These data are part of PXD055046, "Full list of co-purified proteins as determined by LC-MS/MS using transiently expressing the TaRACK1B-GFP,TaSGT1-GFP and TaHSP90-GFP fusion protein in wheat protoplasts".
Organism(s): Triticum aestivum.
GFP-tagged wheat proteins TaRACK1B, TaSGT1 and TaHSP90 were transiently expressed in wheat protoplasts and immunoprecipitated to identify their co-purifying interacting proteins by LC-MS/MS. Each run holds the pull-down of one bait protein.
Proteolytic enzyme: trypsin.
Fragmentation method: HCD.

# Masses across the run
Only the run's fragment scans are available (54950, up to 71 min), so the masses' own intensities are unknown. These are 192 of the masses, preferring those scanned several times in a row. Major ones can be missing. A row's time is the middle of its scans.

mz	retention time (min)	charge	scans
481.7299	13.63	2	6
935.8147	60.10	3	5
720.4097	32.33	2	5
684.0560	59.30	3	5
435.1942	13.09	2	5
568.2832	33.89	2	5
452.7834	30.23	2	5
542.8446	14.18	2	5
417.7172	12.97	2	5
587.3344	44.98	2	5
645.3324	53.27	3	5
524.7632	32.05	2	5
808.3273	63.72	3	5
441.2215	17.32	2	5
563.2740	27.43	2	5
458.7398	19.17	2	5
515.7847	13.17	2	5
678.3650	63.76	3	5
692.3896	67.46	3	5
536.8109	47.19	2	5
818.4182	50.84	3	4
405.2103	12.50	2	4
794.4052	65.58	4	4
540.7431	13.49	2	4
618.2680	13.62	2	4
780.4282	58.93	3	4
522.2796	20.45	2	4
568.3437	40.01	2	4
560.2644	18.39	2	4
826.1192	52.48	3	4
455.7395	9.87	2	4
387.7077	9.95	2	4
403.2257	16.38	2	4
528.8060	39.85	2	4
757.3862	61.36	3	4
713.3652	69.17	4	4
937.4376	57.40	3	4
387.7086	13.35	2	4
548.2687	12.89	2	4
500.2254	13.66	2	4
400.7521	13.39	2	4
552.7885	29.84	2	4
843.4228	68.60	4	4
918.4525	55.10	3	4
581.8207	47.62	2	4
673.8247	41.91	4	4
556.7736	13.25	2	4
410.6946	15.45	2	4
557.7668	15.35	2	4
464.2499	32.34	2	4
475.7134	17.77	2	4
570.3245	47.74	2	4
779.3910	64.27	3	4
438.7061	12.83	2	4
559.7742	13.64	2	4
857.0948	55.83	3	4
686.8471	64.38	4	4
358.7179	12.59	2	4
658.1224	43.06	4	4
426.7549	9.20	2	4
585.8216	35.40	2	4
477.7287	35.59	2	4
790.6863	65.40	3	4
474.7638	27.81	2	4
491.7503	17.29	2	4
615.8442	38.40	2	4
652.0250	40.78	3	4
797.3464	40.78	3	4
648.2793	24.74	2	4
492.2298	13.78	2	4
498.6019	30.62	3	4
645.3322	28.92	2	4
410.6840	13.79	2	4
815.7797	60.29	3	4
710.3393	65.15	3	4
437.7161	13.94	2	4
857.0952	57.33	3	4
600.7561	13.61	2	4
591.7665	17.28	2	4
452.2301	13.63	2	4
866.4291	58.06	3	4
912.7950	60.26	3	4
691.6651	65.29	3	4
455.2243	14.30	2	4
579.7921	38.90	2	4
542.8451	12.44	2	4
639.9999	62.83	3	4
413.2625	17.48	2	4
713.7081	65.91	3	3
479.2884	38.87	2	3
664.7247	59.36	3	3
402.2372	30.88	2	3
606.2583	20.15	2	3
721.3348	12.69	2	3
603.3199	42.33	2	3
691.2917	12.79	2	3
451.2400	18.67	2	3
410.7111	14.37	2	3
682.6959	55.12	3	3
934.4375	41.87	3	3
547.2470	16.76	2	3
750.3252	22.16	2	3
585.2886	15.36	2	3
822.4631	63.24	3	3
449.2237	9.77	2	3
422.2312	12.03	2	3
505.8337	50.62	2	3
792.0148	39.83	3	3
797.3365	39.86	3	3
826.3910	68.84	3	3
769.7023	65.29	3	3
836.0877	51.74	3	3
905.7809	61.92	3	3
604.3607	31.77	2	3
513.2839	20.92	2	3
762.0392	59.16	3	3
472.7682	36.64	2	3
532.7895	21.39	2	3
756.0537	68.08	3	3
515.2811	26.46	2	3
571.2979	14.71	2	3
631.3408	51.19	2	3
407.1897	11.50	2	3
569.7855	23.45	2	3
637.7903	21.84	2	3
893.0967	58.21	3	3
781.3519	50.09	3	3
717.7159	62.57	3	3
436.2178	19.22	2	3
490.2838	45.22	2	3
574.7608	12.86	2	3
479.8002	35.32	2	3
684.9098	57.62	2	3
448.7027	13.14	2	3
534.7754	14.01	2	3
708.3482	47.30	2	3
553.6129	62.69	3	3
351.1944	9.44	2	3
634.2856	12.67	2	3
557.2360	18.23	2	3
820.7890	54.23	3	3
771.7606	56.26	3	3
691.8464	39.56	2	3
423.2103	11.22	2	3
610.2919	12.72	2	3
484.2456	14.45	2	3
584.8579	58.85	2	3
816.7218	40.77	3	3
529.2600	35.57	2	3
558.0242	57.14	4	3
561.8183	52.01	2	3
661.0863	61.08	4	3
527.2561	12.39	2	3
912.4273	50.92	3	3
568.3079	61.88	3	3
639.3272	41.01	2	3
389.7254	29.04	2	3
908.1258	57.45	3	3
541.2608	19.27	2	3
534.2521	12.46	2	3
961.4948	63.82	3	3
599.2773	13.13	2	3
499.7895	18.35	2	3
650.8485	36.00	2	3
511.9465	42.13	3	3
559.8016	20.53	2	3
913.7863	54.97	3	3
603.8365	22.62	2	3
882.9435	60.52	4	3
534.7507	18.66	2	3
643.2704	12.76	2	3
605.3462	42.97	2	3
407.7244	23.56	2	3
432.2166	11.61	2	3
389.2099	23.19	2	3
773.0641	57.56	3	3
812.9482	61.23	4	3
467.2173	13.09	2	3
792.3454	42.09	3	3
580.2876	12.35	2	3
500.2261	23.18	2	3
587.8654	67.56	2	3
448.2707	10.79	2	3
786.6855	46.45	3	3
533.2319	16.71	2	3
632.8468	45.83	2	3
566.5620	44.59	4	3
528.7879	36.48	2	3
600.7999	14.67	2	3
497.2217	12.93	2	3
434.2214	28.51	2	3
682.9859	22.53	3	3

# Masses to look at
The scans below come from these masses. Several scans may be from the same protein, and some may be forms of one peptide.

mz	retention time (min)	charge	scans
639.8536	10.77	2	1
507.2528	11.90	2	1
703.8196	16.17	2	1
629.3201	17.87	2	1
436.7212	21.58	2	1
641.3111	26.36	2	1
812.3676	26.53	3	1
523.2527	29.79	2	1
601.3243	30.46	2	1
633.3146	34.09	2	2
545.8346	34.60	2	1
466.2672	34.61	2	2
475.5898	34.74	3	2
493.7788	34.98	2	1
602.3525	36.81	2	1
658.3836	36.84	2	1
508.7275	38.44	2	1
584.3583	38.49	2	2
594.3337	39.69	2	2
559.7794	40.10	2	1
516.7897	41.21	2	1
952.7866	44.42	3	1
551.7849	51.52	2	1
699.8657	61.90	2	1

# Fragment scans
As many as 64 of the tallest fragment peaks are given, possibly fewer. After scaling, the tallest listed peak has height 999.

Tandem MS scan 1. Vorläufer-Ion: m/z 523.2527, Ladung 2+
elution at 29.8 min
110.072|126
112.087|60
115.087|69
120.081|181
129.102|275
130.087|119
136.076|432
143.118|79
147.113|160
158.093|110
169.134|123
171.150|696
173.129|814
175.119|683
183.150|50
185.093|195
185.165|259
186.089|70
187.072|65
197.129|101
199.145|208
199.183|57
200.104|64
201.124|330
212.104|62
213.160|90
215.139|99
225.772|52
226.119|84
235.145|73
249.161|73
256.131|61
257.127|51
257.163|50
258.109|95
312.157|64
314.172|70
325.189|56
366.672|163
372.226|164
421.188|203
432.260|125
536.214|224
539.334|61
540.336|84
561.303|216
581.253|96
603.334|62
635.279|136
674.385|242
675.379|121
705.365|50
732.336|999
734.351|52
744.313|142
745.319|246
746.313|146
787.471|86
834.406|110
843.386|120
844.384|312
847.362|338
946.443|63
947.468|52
Peaks accounted for: 112.09 [immonium R-NH3], 158.09 [y1-NH3], 171.15 [a2], 175.12 [y1], 199.15 [b2], 312.16 [int VDP], 314.17 [b3], 366.67 [y6^2], 421.19 [y3], 536.21 [y4], 635.28 [y5], 732.34 [y6], 847.36 [y7]
Putative IDs:
1. VVDPVDMDR (near certain)
Protein: Small ribosomal subunit protein uS5c (CFC21_061520, A0A9R1GTV3)
Another precursor seems to contribute: EGALLEGTVR, 2+, precursor 522.79. Ions: 187.07 [b2], 258.11 [b3], 432.26 [y4], 561.30 [y5], 674.39 [y6], 787.47 [y7]

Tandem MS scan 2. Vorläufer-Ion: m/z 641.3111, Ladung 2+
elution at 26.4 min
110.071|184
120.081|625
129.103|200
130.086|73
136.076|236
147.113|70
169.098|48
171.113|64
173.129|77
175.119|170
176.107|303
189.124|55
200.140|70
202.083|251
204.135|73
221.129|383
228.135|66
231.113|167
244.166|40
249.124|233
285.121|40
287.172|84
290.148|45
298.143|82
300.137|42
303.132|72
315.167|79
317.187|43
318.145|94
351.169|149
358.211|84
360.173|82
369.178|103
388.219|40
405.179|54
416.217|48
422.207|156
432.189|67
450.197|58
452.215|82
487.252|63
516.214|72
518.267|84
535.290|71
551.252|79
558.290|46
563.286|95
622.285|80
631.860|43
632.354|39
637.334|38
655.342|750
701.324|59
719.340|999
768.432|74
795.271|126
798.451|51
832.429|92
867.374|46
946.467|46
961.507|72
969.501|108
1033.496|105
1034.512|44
Peaks accounted for: 120.08 [immonium F], 129.10 [y1-H2O], 130.09 [y1-NH3], 147.11 [y1], 169.10 [int PA], 200.14 [int NL-CO], 202.08 [int SN], 204.14 [y2], 221.13 [a2], 228.14 [int NL], 231.11 [b2-H2O], 249.12 [b2], 287.17 [y3-CH4SO], 303.13 [y6-NH3^2], 315.17 [int SNL], 318.15 [b3-H2O], 351.17 [y3], 358.21 [y4-CH4SO], 360.17 [y7^2], 369.18 [int PAEA], 405.18 [y4-NH3], 416.22 [int TSNL], 422.21 [y4], 432.19 [b4-H2O], 450.20 [b4], 487.25 [y5-CH4SO], 516.21 [int PAEAM[Oxidation]], 535.29 [a5], 551.25 [y5], 558.29 [y6-CH4SO], 563.29 [b5], 622.29 [y6], 655.34 [y7-CH4SO], 701.32 [y7-H2O], 719.34 [y7], 832.43 [y8], 946.47 [y9], 969.50 [y10-CH4SO], 1033.50 [y10]
Putative IDs:
1. FTSNLPAEAM[Oxidation]GK (near certain)
Protein: Ribosomal protein L35A (LOC123145807, A0A0C4BK99)

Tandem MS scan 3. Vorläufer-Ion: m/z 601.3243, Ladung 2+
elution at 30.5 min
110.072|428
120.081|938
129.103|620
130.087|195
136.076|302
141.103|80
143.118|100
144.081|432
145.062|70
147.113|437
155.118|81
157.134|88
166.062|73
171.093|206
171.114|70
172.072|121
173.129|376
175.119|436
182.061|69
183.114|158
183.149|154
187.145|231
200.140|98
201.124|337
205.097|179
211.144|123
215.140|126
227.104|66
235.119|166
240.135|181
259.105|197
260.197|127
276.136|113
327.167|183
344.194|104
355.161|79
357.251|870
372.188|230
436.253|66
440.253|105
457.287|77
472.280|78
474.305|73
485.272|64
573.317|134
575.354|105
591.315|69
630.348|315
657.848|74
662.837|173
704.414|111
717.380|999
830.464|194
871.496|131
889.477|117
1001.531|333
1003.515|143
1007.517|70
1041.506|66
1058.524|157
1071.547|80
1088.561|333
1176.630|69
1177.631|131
Peaks accounted for: 129.10 [y1-H2O], 130.09 [y1-NH3], 145.06 [int SG], 147.11 [y1], 172.07 [int GN], 173.13 [a2], 183.11 [b2-H2O], 183.15 [int PL-CO], 201.12 [b2], 211.14 [int PL], 240.14 [b3-H2O], 259.11 [int SGN], 260.20 [y2], 344.19 [a4], 355.16 [b4-NH3], 357.25 [y3], 372.19 [b4], 472.28 [y4], 485.27 [b5], 630.35 [y6], 717.38 [y7], 830.46 [y8], 1001.53 [y10], 1088.56 [y11]
Putative IDs:
1. LSGNISGTDPLK (near certain)
Protein: Metalloenzyme domain-containing protein (CFC21_076499, A0A9R1HT87)

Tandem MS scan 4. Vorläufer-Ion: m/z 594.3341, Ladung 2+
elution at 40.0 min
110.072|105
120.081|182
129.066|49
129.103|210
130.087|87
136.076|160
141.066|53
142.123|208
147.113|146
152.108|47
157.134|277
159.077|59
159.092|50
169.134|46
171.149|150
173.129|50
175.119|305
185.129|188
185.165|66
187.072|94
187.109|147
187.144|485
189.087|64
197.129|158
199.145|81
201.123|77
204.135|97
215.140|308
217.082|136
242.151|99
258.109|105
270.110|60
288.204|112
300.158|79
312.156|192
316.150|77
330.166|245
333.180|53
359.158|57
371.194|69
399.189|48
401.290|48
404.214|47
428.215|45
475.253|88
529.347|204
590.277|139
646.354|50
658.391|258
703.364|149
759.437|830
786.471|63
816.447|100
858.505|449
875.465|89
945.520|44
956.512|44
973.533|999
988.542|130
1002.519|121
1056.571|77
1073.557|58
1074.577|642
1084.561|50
Peaks accounted for: 173.13 [int VT-CO], 175.12 [y1], 187.14 [a2], 189.09 [int TD-CO], 197.13 [b2-H2O], 201.12 [int VT], 215.14 [b2], 217.08 [int TD], 242.15 [int QI], 258.11 [int EQ], 288.20 [y2], 312.16 [b3-H2O], 316.15 [int TDV], 330.17 [b3], 359.16 [int TEQ], 371.19 [int EQI], 401.29 [y3], 529.35 [y4], 658.39 [y5], 759.44 [y6], 858.51 [y7], 956.51 [y8-NH3], 973.53 [y8], 1056.57 [y9-H2O], 1074.58 [y9]
Putative IDs:
1. ITDVTEQILR (near certain)
Protein: Eukaryotic translation initiation factor isoform 4G-1 (Q03387)

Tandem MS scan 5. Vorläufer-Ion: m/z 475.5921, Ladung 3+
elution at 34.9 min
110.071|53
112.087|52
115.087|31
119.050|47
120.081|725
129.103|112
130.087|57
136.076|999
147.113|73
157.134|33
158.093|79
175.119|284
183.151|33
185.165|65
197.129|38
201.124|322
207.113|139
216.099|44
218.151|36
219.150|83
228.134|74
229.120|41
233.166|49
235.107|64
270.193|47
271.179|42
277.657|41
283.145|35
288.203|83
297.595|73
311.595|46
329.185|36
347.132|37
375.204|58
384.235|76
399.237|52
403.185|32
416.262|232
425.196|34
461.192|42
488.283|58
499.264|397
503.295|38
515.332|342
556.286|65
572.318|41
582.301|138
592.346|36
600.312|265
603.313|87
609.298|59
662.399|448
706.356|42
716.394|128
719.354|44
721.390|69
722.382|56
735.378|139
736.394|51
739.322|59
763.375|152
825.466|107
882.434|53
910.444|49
Peaks accounted for: 112.09 [immonium R-NH3], 120.08 [immonium F], 136.08 [immonium Y], 158.09 [y1-NH3], 175.12 [y1], 228.13 [int IN], 270.19 [b2], 271.18 [y2-NH3], 288.20 [y2], 375.20 [int FVQ], 384.24 [b3], 399.24 [y3-NH3], 416.26 [y3], 499.26 [b4], 515.33 [y4], 572.32 [a5], 582.30 [b5-H2O], 600.31 [b5], 662.40 [y5], 735.38 [a6], 763.38 [b6], 825.47 [y6], 910.44 [b7]
Putative IDs:
1. RINDTYFVQIR (near certain)
Protein: Eukaryotic translation initiation factor isoform 4G-1 (Q03387)

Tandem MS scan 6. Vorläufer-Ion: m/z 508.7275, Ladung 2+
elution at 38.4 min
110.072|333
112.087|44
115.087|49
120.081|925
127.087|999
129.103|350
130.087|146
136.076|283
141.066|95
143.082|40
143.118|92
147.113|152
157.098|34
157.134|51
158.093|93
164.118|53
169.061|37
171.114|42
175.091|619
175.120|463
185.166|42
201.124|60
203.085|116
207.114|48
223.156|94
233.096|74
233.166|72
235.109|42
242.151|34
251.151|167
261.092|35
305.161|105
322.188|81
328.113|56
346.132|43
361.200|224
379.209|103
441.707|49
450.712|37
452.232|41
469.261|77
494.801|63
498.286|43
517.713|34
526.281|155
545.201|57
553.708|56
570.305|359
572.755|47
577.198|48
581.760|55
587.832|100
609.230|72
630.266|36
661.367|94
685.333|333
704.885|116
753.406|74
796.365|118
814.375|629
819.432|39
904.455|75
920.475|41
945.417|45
Peaks accounted for: 112.09 [immonium R-NH3], 120.08 [immonium F], 158.09 [y1-NH3], 175.09 [a2], 175.12 [y1], 203.09 [b2], 233.10 [int ME-CO], 261.09 [int ME], 305.16 [y2-NH3], 322.19 [y2], 452.23 [y3-NH3], 469.26 [y3], 570.31 [y4], 685.33 [y5], 796.37 [y6-H2O], 814.38 [y6], 945.42 [y7]
Putative IDs:
1. AMEDTFFR (near certain)
Protein: Eukaryotic translation initiation factor isoform 4G-1 (Q03387)

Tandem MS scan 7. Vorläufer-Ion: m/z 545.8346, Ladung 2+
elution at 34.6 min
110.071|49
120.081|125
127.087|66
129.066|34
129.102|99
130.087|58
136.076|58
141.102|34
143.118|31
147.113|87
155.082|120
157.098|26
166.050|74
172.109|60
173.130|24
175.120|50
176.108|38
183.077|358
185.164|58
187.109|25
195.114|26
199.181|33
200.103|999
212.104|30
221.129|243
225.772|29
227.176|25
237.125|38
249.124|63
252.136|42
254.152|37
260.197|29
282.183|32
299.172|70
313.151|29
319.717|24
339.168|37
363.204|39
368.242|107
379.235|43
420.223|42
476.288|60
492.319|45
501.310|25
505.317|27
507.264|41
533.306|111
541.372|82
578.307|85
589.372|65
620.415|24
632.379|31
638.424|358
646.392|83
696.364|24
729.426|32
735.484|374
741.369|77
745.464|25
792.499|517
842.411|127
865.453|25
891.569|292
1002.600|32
Peaks accounted for: 127.09 [int GP-CO], 129.10 [y1-H2O], 130.09 [y1-NH3], 147.11 [y1], 155.08 [int GP], 157.10 [int VG], 172.11 [a2], 183.08 [b2-NH3], 195.11 [int PP], 199.18 [int LI-CO], 200.10 [b2], 227.18 [int LI], 252.14 [int GPP], 254.15 [int VGP], 260.20 [y2], 282.18 [int PAL], 299.17 [b3], 319.72 [y6^2], 339.17 [b4-NH3], 363.20 [int PPPA], 368.24 [y7^2], 379.24 [int PPAL], 476.29 [int PPPAL], 492.32 [int PPALI], 541.37 [y5], 589.37 [int PPPALI], 638.42 [y6], 735.48 [y7], 792.50 [y8], 891.57 [y9], 1002.60 [y10-NH3]
Putative IDs:
1. AQVGPPPALIK (near certain)
Protein: Eukaryotic translation initiation factor isoform 4G-1 (Q03387)

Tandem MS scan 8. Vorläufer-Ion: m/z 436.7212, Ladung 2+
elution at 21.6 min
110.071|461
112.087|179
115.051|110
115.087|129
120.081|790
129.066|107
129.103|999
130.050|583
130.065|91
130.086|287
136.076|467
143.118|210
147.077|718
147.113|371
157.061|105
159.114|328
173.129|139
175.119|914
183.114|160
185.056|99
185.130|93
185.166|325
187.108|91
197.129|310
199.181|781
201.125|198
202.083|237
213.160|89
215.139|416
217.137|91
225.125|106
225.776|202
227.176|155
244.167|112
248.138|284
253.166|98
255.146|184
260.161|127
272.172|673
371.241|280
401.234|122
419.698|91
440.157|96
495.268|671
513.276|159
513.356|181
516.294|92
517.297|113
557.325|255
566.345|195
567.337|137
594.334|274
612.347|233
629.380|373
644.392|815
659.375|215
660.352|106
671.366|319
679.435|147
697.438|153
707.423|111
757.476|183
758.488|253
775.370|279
Peaks accounted for: 112.09 [immonium R-NH3], 175.12 [y1], 185.06 [b2-NH3], 202.08 [b2], 255.15 [y2-NH3], 272.17 [y2], 371.24 [y3], 557.33 [y4], 671.37 [y5]
Putative IDs:
1. SNNWVPR (near certain)
Protein: Eukaryotic translation initiation factor isoform 4G-1 (Q03387)

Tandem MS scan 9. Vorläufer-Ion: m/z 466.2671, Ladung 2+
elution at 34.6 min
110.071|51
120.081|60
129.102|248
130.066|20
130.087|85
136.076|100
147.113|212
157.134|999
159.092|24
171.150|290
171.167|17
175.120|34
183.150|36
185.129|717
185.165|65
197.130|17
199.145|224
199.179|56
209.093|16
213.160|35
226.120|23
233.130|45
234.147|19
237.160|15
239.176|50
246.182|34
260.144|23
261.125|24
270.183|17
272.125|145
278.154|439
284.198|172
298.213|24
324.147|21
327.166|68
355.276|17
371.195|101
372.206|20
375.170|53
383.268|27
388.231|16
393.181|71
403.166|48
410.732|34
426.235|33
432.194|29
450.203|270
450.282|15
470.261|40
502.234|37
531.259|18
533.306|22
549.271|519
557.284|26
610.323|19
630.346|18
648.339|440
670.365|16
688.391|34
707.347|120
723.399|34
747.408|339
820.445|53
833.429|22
Peaks accounted for: 129.10 [y1-H2O], 130.09 [y1-NH3], 147.11 [y1], 157.13 [a2], 171.15 [int VV-CO], 185.13 [b2], 185.17 [int LV-CO], 199.15 [int VV], 213.16 [int LV], 260.14 [y2-H2O], 261.13 [y2-NH3], 272.13 [int VGD], 278.15 [y2], 284.20 [b3], 298.21 [int VVV], 371.20 [int VVGD], 375.17 [y3-H2O], 383.27 [b4], 393.18 [y3], 403.17 [int VGDM], 432.19 [y4-H2O], 450.20 [y4], 531.26 [y5-H2O], 549.27 [y5], 648.34 [y6], 747.41 [y7]
Putative IDs:
1. ALVVVGDMK (near certain)
Protein: Small ribosomal subunit protein uS5c (CFC21_061520, A0A9R1GTV3)

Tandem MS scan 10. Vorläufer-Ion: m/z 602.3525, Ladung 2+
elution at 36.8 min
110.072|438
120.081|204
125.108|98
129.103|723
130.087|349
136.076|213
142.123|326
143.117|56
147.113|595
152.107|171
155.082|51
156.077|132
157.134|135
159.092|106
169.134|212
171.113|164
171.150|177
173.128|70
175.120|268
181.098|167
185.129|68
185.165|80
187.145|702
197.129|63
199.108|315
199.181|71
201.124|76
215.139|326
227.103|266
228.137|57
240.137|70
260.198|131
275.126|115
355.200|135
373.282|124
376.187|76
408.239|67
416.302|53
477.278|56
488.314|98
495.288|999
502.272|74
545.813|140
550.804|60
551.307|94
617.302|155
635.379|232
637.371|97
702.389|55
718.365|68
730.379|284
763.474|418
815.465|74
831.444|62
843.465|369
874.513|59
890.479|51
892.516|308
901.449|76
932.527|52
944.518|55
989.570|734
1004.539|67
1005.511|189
Peaks accounted for: 120.08 [immonium F], 129.10 [y1-H2O], 130.09 [y1-NH3], 147.11 [y1], 171.11 [int TP-CO], 181.10 [int TP-H2O], 187.15 [a2], 197.13 [b2-H2O], 199.11 [int TP], 215.14 [b2], 227.10 [int PE], 260.20 [y2], 355.20 [int PEK], 373.28 [y3], 376.19 [int FDL], 488.31 [y4], 495.29 [y8^2], 545.81 [y9^2], 635.38 [y5], 730.38 [int PEKFDL], 763.47 [y6], 874.51 [y7-H2O], 892.52 [y7], 944.52 [b8], 989.57 [y8]
Putative IDs:
1. LTPEKFDLLK (near certain)
Protein: Eukaryotic translation initiation factor isoform 4G-1 (Q03387)

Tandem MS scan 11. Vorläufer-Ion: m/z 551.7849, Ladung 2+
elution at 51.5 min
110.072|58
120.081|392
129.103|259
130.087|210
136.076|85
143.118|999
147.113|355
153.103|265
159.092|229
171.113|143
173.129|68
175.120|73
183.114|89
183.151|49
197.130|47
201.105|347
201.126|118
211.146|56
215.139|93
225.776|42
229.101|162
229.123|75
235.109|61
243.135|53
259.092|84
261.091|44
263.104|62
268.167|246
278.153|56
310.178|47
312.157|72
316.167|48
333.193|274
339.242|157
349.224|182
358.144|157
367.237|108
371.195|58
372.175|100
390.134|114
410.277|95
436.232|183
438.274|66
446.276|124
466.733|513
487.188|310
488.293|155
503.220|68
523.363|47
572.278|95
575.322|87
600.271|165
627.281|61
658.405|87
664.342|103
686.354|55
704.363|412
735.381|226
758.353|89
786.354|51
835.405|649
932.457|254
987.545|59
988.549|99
Peaks accounted for: 129.10 [y1-H2O], 130.09 [y1-NH3], 143.12 [a2], 147.11 [y1], 153.10 [b2-H2O], 159.09 [immonium W], 171.11 [b2], 183.15 [int LP-CO], 201.11 [int PM-CO], 211.15 [int LP], 215.14 [int EL-CO], 229.10 [int PM], 243.14 [int EL], 259.09 [int EE], 261.09 [int ME], 268.17 [b3], 316.17 [y2-NH3], 333.19 [y2], 358.14 [int PME], 372.18 [int EEL], 390.13 [int MEE], 446.28 [y3], 466.73 [y7^2], 487.19 [int PMEE], 503.22 [int MEEL], 575.32 [y4], 600.27 [int PMEEL], 686.35 [y5-H2O], 704.36 [y5], 786.35 [int PMEELW], 835.41 [y6], 932.46 [y7]
Putative IDs:
1. GLPMEELWK (toss-up)
2. GIPMEELWK (toss-up)
I/L variants: identical fragment masses.
Protein: Small ribosomal subunit protein uS5c (CFC21_061520, A0A9R1GTV3)

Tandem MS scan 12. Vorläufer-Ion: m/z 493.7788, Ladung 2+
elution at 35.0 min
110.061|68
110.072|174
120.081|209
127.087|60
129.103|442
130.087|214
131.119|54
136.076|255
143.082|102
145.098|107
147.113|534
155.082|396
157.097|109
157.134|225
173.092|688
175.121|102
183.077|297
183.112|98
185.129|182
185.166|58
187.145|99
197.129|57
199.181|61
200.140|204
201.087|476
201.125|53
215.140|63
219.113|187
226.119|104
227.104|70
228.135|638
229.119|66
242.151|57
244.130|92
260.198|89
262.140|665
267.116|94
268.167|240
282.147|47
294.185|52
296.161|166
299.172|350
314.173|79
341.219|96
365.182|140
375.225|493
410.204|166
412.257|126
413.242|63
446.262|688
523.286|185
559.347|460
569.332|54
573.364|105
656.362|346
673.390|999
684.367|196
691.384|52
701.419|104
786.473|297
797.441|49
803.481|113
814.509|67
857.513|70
Peaks accounted for: 129.10 [y1-H2O], 130.09 [y1-NH3], 147.11 [y1], 157.13 [int AI-CO], 173.09 [a2], 183.08 [b2-H2O], 185.13 [int AI], 200.14 [int IN-CO], 201.09 [b2], 201.13 [int LD-CO], 228.14 [int IN], 229.12 [int LD], 244.13 [y2-H2O], 262.14 [y2], 296.16 [b3-H2O], 299.17 [int AIN], 314.17 [b3], 341.22 [int INL], 375.23 [y3], 410.20 [b4-H2O], 412.26 [int AINL], 413.24 [int LALD], 446.26 [y4], 523.29 [b5-H2O], 559.35 [y5], 656.36 [y6-NH3], 673.39 [y6], 786.47 [y7], 857.51 [y8]
Putative IDs:
1. EAINLALDK (near certain)
Protein: Eukaryotic translation initiation factor isoform 4G-1 (Q03387)

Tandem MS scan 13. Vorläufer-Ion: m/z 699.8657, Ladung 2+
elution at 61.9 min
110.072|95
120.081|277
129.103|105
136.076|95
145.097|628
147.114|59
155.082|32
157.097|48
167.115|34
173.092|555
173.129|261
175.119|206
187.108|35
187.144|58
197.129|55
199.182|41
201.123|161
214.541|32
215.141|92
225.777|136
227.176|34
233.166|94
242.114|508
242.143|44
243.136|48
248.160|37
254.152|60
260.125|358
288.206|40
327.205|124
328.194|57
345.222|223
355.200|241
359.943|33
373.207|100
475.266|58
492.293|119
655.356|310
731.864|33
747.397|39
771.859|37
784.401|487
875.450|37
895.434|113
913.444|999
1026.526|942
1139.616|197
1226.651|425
Peaks accounted for: 120.08 [immonium F], 136.08 [immonium Y], 145.10 [a2], 155.08 [b2-H2O], 173.09 [b2], 173.13 [int SL-CO], 175.12 [y1], 199.18 [int LL-CO], 201.12 [int SL], 215.14 [int LE-CO], 227.18 [int LL], 242.11 [b3-H2O], 243.14 [int LE], 260.13 [b3], 288.21 [y2], 328.19 [y3-NH3], 345.22 [y3], 355.20 [b4-H2O], 373.21 [b4], 475.27 [y4-NH3], 492.29 [y4], 655.36 [y5], 784.40 [y6], 895.43 [y7-H2O], 913.44 [y7], 1026.53 [y8], 1139.62 [y9], 1226.65 [y10]
Putative IDs:
1. TASLLEEYFGIR (near certain)
Protein: Eukaryotic translation initiation factor isoform 4G-1 (Q03387)

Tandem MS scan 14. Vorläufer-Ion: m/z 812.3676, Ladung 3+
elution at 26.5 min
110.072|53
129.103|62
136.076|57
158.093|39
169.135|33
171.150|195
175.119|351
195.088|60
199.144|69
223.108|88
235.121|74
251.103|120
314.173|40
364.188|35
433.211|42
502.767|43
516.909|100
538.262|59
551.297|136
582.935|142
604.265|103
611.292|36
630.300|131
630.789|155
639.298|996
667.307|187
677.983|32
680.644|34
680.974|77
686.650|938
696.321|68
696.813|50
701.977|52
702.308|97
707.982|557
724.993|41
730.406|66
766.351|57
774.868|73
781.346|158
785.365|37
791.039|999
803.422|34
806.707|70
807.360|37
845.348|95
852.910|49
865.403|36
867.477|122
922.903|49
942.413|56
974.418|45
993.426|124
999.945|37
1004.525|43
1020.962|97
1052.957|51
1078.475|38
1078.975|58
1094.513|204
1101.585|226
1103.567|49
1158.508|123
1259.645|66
Compared with scan 1, the neutral mass is about 1389.59 Da heavier. Recurring here: that scan's b2, b3 and y1.
Peaks accounted for: 158.09 [y1-NH3], 171.15 [a2], 175.12 [y1], 199.14 [b2], 314.17 [b3], 538.26 [y4], 630.30 [y10-H2O^2], 630.79 [y10-NH3^2], 639.30 [y10^2], 667.31 [y5], 696.81 [y11^2], 707.98 [y17^3], 766.35 [y12-NH3^2], 774.87 [y12^2], 791.04 [prec-CH4SO^3], 993.43 [y8], 1052.96 [y17-NH3^2], 1094.51 [b10-CH4SO], 1158.51 [b10]
Putative IDs:
1. VVDPVDM[Oxidation]DRDQRPNDEFSER (very likely)
Protein: a variant or close relative of Small ribosomal subunit protein uS5c (CFC21_061520, A0A9R1GTV3)

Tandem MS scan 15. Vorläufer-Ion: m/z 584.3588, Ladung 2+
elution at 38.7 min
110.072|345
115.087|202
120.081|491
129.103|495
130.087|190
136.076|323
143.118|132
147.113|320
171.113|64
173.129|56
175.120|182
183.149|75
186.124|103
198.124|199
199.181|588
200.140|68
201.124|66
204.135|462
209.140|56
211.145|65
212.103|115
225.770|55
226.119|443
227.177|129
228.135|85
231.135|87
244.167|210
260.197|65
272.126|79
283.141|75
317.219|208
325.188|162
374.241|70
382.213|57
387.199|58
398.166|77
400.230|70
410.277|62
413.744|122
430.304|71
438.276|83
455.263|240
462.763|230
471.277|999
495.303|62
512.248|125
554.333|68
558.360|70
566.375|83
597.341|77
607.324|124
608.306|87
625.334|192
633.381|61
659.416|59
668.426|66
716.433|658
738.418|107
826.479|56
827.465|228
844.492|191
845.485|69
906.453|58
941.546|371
Peaks accounted for: 129.10 [y1-H2O], 130.09 [y1-NH3], 143.12 [int IG-CO], 147.11 [y1], 171.11 [int IG], 183.15 [int LP-CO], 186.12 [y2-H2O], 198.12 [int PQ-CO], 199.18 [a2], 204.14 [y2], 211.15 [int LP], 226.12 [int PQ], 227.18 [b2], 283.14 [int PQG], 317.22 [y3], 413.74 [y9-H2O^2], 430.30 [y4], 462.76 [y10-NH3^2], 471.28 [y10^2], 512.25 [int PQGTGA], 558.36 [y6], 659.42 [y7], 716.43 [y8], 738.42 [b8], 826.48 [y9-H2O], 827.47 [y9-NH3], 844.49 [y9], 941.55 [y10]
Putative IDs:
1. LLPQGTGALIGK (near certain)
Protein: Eukaryotic translation initiation factor isoform 4G-1 (Q03387)

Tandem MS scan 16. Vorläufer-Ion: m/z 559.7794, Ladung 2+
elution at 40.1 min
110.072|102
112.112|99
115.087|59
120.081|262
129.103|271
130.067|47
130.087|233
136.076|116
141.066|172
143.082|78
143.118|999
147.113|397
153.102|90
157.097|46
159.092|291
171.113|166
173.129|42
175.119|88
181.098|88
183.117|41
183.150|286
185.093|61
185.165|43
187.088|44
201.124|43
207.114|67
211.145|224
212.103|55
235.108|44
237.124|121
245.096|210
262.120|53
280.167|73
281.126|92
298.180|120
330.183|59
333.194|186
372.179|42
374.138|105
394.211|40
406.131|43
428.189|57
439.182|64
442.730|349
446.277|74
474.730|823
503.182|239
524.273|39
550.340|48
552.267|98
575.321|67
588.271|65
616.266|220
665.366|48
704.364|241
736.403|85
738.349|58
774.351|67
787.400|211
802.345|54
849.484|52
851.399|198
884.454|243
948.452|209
Peaks accounted for: 129.10 [y1-H2O], 130.09 [y1-NH3], 143.12 [a2], 147.11 [y1], 153.10 [b2-H2O], 159.09 [immonium W], 171.11 [b2], 183.15 [int LP-CO], 211.15 [int LP], 245.10 [int PM[Oxidation]], 333.19 [y2], 372.18 [int EEL], 374.14 [int PM[Oxidation]E], 406.13 [int M[Oxidation]EE], 442.73 [y7-CH4SO^2], 446.28 [y3], 474.73 [y7^2], 503.18 [int PM[Oxidation]EE], 575.32 [y4], 616.27 [int PM[Oxidation]EEL], 704.36 [y5], 787.40 [y6-CH4SO], 802.35 [int PM[Oxidation]EELW], 851.40 [y6], 884.45 [y7-CH4SO], 948.45 [y7]
Putative IDs:
1. GLPM[Oxidation]EELWK (toss-up)
2. GIPM[Oxidation]EELWK (toss-up)
I/L variants: identical fragment masses.
Protein: Small ribosomal subunit protein uS5c (CFC21_061520, A0A9R1GTV3)

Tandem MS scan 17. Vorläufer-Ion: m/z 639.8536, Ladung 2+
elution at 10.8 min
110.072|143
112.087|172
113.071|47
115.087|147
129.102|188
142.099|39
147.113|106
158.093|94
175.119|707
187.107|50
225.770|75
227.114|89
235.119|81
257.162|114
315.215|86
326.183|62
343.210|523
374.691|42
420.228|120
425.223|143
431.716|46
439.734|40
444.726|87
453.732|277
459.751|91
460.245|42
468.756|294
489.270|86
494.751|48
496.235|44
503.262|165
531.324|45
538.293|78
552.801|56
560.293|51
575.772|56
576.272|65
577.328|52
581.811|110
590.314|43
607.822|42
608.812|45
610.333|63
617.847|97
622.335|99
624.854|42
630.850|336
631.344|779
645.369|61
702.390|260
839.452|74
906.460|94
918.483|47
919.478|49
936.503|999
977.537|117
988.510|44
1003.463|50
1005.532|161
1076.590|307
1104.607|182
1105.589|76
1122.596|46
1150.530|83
Peaks accounted for: 110.07 [immonium H], 112.09 [immonium R-NH3], 158.09 [y1-NH3], 175.12 [y1], 187.11 [b2], 235.12 [int PH], 257.16 [y2-NH3], 315.22 [a3], 326.18 [b3-NH3], 343.21 [b3], 374.69 [b7^2], 420.23 [y8^2], 425.22 [b8^2], 444.73 [b9-H2O^2], 453.73 [b9^2], 459.75 [y9-H2O^2], 460.25 [y9-NH3^2], 468.76 [y9^2], 494.75 [b10-NH3^2], 503.26 [b10^2], 531.32 [y5], 538.29 [y10-NH3^2], 552.80 [b11^2], 560.29 [b5-NH3], 577.33 [b5], 581.81 [y11-NH3^2], 590.31 [y11^2], 630.85 [prec-H2O^2], 631.34 [prec-NH3^2], 645.37 [y6], 702.39 [y7], 839.45 [y8], 906.46 [b9], 918.48 [y9-H2O], 919.48 [y9-NH3], 936.50 [y9], 977.54 [a10], 988.51 [b10-NH3], 1005.53 [b10], 1104.61 [b11]
Putative IDs:
1. VSRPHGNTGVVR (near certain)
Protein: Ribosomal protein L35A (LOC123145807, A0A0C4BK99)

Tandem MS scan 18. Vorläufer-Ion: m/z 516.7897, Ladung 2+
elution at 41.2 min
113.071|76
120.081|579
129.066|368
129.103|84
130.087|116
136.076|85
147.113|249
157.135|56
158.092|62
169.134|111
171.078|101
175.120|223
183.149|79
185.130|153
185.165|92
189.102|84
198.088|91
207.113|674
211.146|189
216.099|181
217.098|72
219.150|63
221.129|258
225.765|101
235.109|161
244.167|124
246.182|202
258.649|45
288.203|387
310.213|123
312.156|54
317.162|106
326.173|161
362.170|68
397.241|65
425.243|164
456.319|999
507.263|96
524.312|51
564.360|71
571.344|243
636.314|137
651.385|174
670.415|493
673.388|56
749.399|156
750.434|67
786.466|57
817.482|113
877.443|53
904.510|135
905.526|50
Peaks accounted for: 120.08 [immonium F], 129.07 [b2], 129.10 [y1-H2O], 130.09 [y1-NH3], 147.11 [y1], 183.15 [int PL-CO], 198.09 [b3-H2O], 207.11 [int SF-CO], 211.15 [int PL], 216.10 [b3], 217.10 [int SF-H2O], 235.11 [int SF], 246.18 [y2], 310.21 [int PLV], 312.16 [int VDP], 326.17 [int DPL], 362.17 [int FVD], 425.24 [int VDPL], 456.32 [y4], 571.34 [y5], 670.42 [y6], 817.48 [y7], 904.51 [y8]
Putative IDs:
1. GASFVDPLVK (near certain)
Protein: Eukaryotic translation initiation factor isoform 4G-1 (Q03387)

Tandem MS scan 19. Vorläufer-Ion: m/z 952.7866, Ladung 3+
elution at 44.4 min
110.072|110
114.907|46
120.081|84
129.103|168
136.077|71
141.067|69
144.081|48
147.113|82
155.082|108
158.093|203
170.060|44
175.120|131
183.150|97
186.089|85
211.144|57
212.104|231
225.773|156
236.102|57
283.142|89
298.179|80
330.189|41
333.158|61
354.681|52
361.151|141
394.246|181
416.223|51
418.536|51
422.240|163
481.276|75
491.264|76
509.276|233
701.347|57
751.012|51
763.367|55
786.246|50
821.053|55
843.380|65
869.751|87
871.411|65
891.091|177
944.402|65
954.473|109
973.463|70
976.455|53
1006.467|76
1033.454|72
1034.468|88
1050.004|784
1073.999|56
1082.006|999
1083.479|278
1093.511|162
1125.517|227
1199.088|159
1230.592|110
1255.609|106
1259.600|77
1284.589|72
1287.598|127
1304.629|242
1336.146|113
Peaks accounted for: 120.08 [immonium F], 158.09 [a2], 175.12 [y1], 186.09 [b2], 212.10 [int PGG], 283.14 [b3], 298.18 [int PLS], 416.22 [y4], 422.24 [int PGGPL], 509.28 [int PGGPLS], 701.35 [y7], 891.09 [y28^3], 976.46 [y19^2], 1050.00 [y22-CH4SO^2], 1082.01 [y22^2], 1125.52 [y23^2], 1230.59 [y25^2], 1255.61 [y27-CH4SO^2], 1284.59 [y14-CH4SO], 1287.60 [y27^2], 1336.15 [y28^2]
Putative IDs:
1. NAPGGPLSPGGFSVNRPGTGGMM[Oxidation]PGMPGSR (toss-up)
2. NAPGGPLSPGGFSVNRPGTGGM[Oxidation]MPGMPGSR (toss-up)
The site of the modification is ambiguous.
Protein: Eukaryotic translation initiation factor isoform 4G-1 (Q03387)

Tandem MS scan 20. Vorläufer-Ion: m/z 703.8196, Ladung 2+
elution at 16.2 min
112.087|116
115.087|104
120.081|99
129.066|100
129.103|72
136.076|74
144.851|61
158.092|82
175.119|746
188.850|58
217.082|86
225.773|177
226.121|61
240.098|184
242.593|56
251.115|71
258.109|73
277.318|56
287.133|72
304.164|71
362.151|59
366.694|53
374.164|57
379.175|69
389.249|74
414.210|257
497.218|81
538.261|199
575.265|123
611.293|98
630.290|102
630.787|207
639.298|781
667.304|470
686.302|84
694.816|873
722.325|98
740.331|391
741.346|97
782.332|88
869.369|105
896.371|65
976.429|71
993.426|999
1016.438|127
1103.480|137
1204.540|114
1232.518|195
Peaks accounted for: 112.09 [immonium R-NH3], 120.08 [immonium F], 158.09 [y1-NH3], 175.12 [y1], 217.08 [int SE], 240.10 [b2-H2O], 258.11 [b2], 287.13 [y2-NH3], 304.16 [y2], 362.15 [b6-NH3^2], 374.16 [y3-NH3], 414.21 [b3], 497.22 [y8^2], 538.26 [y4], 575.27 [y9^2], 630.29 [y10-H2O^2], 630.79 [y10-NH3^2], 639.30 [y10^2], 667.30 [y5], 694.82 [prec-H2O^2], 722.33 [b6-H2O], 740.33 [b6], 782.33 [y6], 869.37 [b7], 896.37 [y7], 993.43 [y8], 1016.44 [b8], 1103.48 [b9], 1232.52 [b10]
Putative IDs:
1. EQRPNDEFSER (near certain)
Protein: Small ribosomal subunit protein uS5c (CFC21_061520, A0A9R1GTV3)

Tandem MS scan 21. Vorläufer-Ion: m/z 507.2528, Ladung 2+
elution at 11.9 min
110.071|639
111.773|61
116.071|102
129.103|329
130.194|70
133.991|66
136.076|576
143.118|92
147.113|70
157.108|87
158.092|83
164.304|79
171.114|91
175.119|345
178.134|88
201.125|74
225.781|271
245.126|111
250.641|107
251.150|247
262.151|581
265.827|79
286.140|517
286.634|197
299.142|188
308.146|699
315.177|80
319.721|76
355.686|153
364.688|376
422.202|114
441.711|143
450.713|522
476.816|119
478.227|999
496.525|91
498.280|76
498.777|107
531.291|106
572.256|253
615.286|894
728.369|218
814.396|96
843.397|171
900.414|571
Peaks accounted for: 110.07 [immonium H], 143.12 [a2], 157.11 [y1-H2O], 158.09 [y1-NH3], 171.11 [b2], 175.12 [y1], 245.13 [y2-NH3], 251.15 [int LH], 262.15 [y2], 286.14 [b3], 299.14 [y5-H2O^2], 308.15 [y5^2], 355.69 [y6-H2O^2], 364.69 [y6^2], 422.20 [y7^2], 441.71 [y8-H2O^2], 450.71 [y8^2], 478.23 [y4], 615.29 [y5], 728.37 [y6], 843.40 [y7], 900.41 [y8]
Putative IDs:
1. IGDLHSESR (near certain)
Protein: Eukaryotic translation initiation factor isoform 4G-1 (Q03387)

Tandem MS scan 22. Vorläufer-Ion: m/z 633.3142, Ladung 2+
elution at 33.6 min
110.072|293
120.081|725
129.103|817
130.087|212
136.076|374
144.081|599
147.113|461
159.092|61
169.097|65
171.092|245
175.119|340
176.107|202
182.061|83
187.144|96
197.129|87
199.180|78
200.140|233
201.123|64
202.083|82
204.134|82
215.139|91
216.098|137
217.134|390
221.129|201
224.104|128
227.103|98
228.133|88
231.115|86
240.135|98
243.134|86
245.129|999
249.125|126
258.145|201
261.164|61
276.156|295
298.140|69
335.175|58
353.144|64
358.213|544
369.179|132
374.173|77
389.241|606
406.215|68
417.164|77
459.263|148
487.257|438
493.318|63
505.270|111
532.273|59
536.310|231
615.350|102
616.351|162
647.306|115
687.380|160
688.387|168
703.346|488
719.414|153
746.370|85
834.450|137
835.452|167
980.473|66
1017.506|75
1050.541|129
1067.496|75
Compared with scan 2, this peptide measures about 15.99 Da lighter. Recurring here: scan 2's b2, y1 and y2. Shifted by that mass: scan 2's y3 to 335.18, y4 to 406.22, y7 to 703.35, y10 to 1017.51.
Peaks accounted for: 120.08 [immonium F], 129.10 [y1-H2O], 130.09 [y1-NH3], 147.11 [y1], 204.13 [y2], 221.13 [a2], 231.12 [b2-H2O], 249.13 [b2], 335.18 [y3], 406.22 [y4], 703.35 [y7], 1017.51 [y10]
Putative IDs:
1. FTSNLPAEAMGK (near certain)
Protein: Ribosomal protein L35A (LOC123145807, A0A0C4BK99)

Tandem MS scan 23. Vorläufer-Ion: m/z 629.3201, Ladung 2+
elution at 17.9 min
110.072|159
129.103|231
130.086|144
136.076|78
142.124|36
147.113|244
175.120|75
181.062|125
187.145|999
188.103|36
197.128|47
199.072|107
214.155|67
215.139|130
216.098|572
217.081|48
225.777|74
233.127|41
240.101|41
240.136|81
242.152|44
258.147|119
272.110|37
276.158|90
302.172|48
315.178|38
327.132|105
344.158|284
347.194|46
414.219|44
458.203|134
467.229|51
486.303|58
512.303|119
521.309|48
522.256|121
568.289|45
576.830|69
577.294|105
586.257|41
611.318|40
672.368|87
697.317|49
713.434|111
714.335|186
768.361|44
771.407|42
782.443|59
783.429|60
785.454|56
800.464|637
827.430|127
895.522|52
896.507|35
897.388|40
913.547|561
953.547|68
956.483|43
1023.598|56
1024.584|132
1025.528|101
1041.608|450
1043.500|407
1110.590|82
Peaks accounted for: 110.07 [immonium H], 129.10 [y1-H2O], 130.09 [y1-NH3], 147.11 [y1], 187.15 [a2], 197.13 [b2-H2O], 215.14 [b2], 258.15 [y2-H2O], 276.16 [y2], 302.17 [b3], 347.19 [y3], 414.22 [y7^2], 467.23 [int SEIH], 522.26 [y9^2], 577.29 [y5], 697.32 [y6-NH3], 714.34 [y6], 827.43 [y7], 956.48 [y8], 1043.50 [y9]
Putative IDs:
1. TISEIHTEAEK (near certain)
Protein: Eukaryotic translation initiation factor isoform 4G-1 (Q03387)
Another precursor seems to contribute: SQQISARPIEK, 2+, precursor 628.85. Ions: 216.10 [b2], 344.16 [b3], 713.43 [y6], 800.46 [y7], 913.55 [y8], 1041.61 [y9], 1110.59 [b10]

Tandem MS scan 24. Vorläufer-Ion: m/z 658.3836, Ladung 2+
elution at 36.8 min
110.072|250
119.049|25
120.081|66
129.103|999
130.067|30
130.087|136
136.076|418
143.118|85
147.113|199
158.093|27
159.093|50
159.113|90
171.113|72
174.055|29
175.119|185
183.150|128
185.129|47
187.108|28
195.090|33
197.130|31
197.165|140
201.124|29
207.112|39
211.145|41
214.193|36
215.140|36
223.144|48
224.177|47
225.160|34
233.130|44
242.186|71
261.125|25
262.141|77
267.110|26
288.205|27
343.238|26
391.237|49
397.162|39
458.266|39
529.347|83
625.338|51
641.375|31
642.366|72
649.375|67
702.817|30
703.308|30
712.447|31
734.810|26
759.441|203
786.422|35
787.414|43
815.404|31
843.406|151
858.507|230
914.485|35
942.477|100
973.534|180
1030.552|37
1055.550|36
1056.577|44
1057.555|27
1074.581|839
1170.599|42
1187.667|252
Compared with scan 4, this peptide measures about 128.10 Da heavier. The peaks in common include scan 4's y1, y2, y4, y6, y7, y8 and y9. Moved by the same mass: that scan's b2 to 343.24 (b3 here), b3 to 458.27 (b4 here).
Peaks accounted for: 158.09 [y1-NH3], 175.12 [y1], 214.19 [a2], 224.18 [b2-H2O], 225.16 [b2-NH3], 242.19 [b2], 288.21 [y2], 343.24 [b3], 458.27 [b4], 529.35 [y4], 649.38 [prec-H2O^2], 759.44 [y6], 787.41 [b7], 858.51 [y7], 973.53 [y8], 1056.58 [y9-H2O], 1057.56 [y9-NH3], 1074.58 [y9], 1187.67 [y10]
Putative IDs:
1. KITDVTEQILR (near certain)
Protein: Eukaryotic translation initiation factor isoform 4G-1 (Q03387)

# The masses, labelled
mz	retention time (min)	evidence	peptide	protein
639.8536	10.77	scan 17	VSRPHGNTGVVR	Ribosomal protein L35A (A0A0C4BK99)
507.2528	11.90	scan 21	IGDLHSESR	Eukaryotic translation initiation factor isoform 4G-1 (Q03387)
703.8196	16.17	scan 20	EQRPNDEFSER	Small ribosomal subunit protein uS5c (A0A9R1GTV3)
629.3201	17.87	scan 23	TISEIHTEAEK	Eukaryotic translation initiation factor isoform 4G-1 (Q03387)
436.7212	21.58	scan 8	SNNWVPR	Eukaryotic translation initiation factor isoform 4G-1 (Q03387)
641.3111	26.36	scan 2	FTSNLPAEAM[Oxidation]GK	Ribosomal protein L35A (A0A0C4BK99)
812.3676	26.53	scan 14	VVDPVDM[Oxidation]DRDQRPNDEFSER	a variant or close relative of Small ribosomal subunit protein uS5c (A0A9R1GTV3)
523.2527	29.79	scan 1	VVDPVDMDR	Small ribosomal subunit protein uS5c (A0A9R1GTV3)
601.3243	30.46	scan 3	LSGNISGTDPLK	Metalloenzyme domain-containing protein (A0A9R1HT87)
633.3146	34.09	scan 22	FTSNLPAEAMGK	Ribosomal protein L35A (A0A0C4BK99)
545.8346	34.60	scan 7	AQVGPPPALIK	Eukaryotic translation initiation factor isoform 4G-1 (Q03387)
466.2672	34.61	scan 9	ALVVVGDMK	Small ribosomal subunit protein uS5c (A0A9R1GTV3)
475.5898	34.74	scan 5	RINDTYFVQIR	Eukaryotic translation initiation factor isoform 4G-1 (Q03387)
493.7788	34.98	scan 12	EAINLALDK	Eukaryotic translation initiation factor isoform 4G-1 (Q03387)
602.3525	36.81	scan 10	LTPEKFDLLK	Eukaryotic translation initiation factor isoform 4G-1 (Q03387)
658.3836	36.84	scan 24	KITDVTEQILR	Eukaryotic translation initiation factor isoform 4G-1 (Q03387)
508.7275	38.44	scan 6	AMEDTFFR	Eukaryotic translation initiation factor isoform 4G-1 (Q03387)
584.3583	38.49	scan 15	LLPQGTGALIGK	Eukaryotic translation initiation factor isoform 4G-1 (Q03387)
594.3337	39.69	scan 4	ITDVTEQILR	Eukaryotic translation initiation factor isoform 4G-1 (Q03387)
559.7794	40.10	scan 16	GLPM[Oxidation]EELWK (I or L uncertain)	Small ribosomal subunit protein uS5c (A0A9R1GTV3)
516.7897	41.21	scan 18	GASFVDPLVK	Eukaryotic translation initiation factor isoform 4G-1 (Q03387)
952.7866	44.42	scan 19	NAPGGPLSPGGFSVNRPGTGGMM[Oxidation]PGMPGSR (site uncertain)	Eukaryotic translation initiation factor isoform 4G-1 (Q03387)
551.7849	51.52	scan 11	GLPMEELWK (I or L uncertain)	Small ribosomal subunit protein uS5c (A0A9R1GTV3)
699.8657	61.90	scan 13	TASLLEEYFGIR	Eukaryotic translation initiation factor isoform 4G-1 (Q03387)

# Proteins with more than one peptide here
- Scans 1, 9, 11, 14, 16 and 20: 5 peptides of Small ribosomal subunit protein uS5c (CFC21_061520, A0A9R1GTV3) or of its close relatives.
- Scans 2, 17 and 22: 2 peptides of Ribosomal protein L35A (LOC123145807, A0A0C4BK99). These scans cover residues 76-87 and 90-101 of its 112 residues.
- Scans 4, 5, 6, 7, 8, 10, 12, 13, 15, 18, 19, 21, 23 and 24: 14 peptides of Eukaryotic translation initiation factor isoform 4G-1 (Q03387). These scans cover residues 53-61, 76-86, 182-192, 221-230, 400-410, 434-440, 448-458, 475-504, 554-565, 627-638, 662-680 and 745-752 of its 788 residues.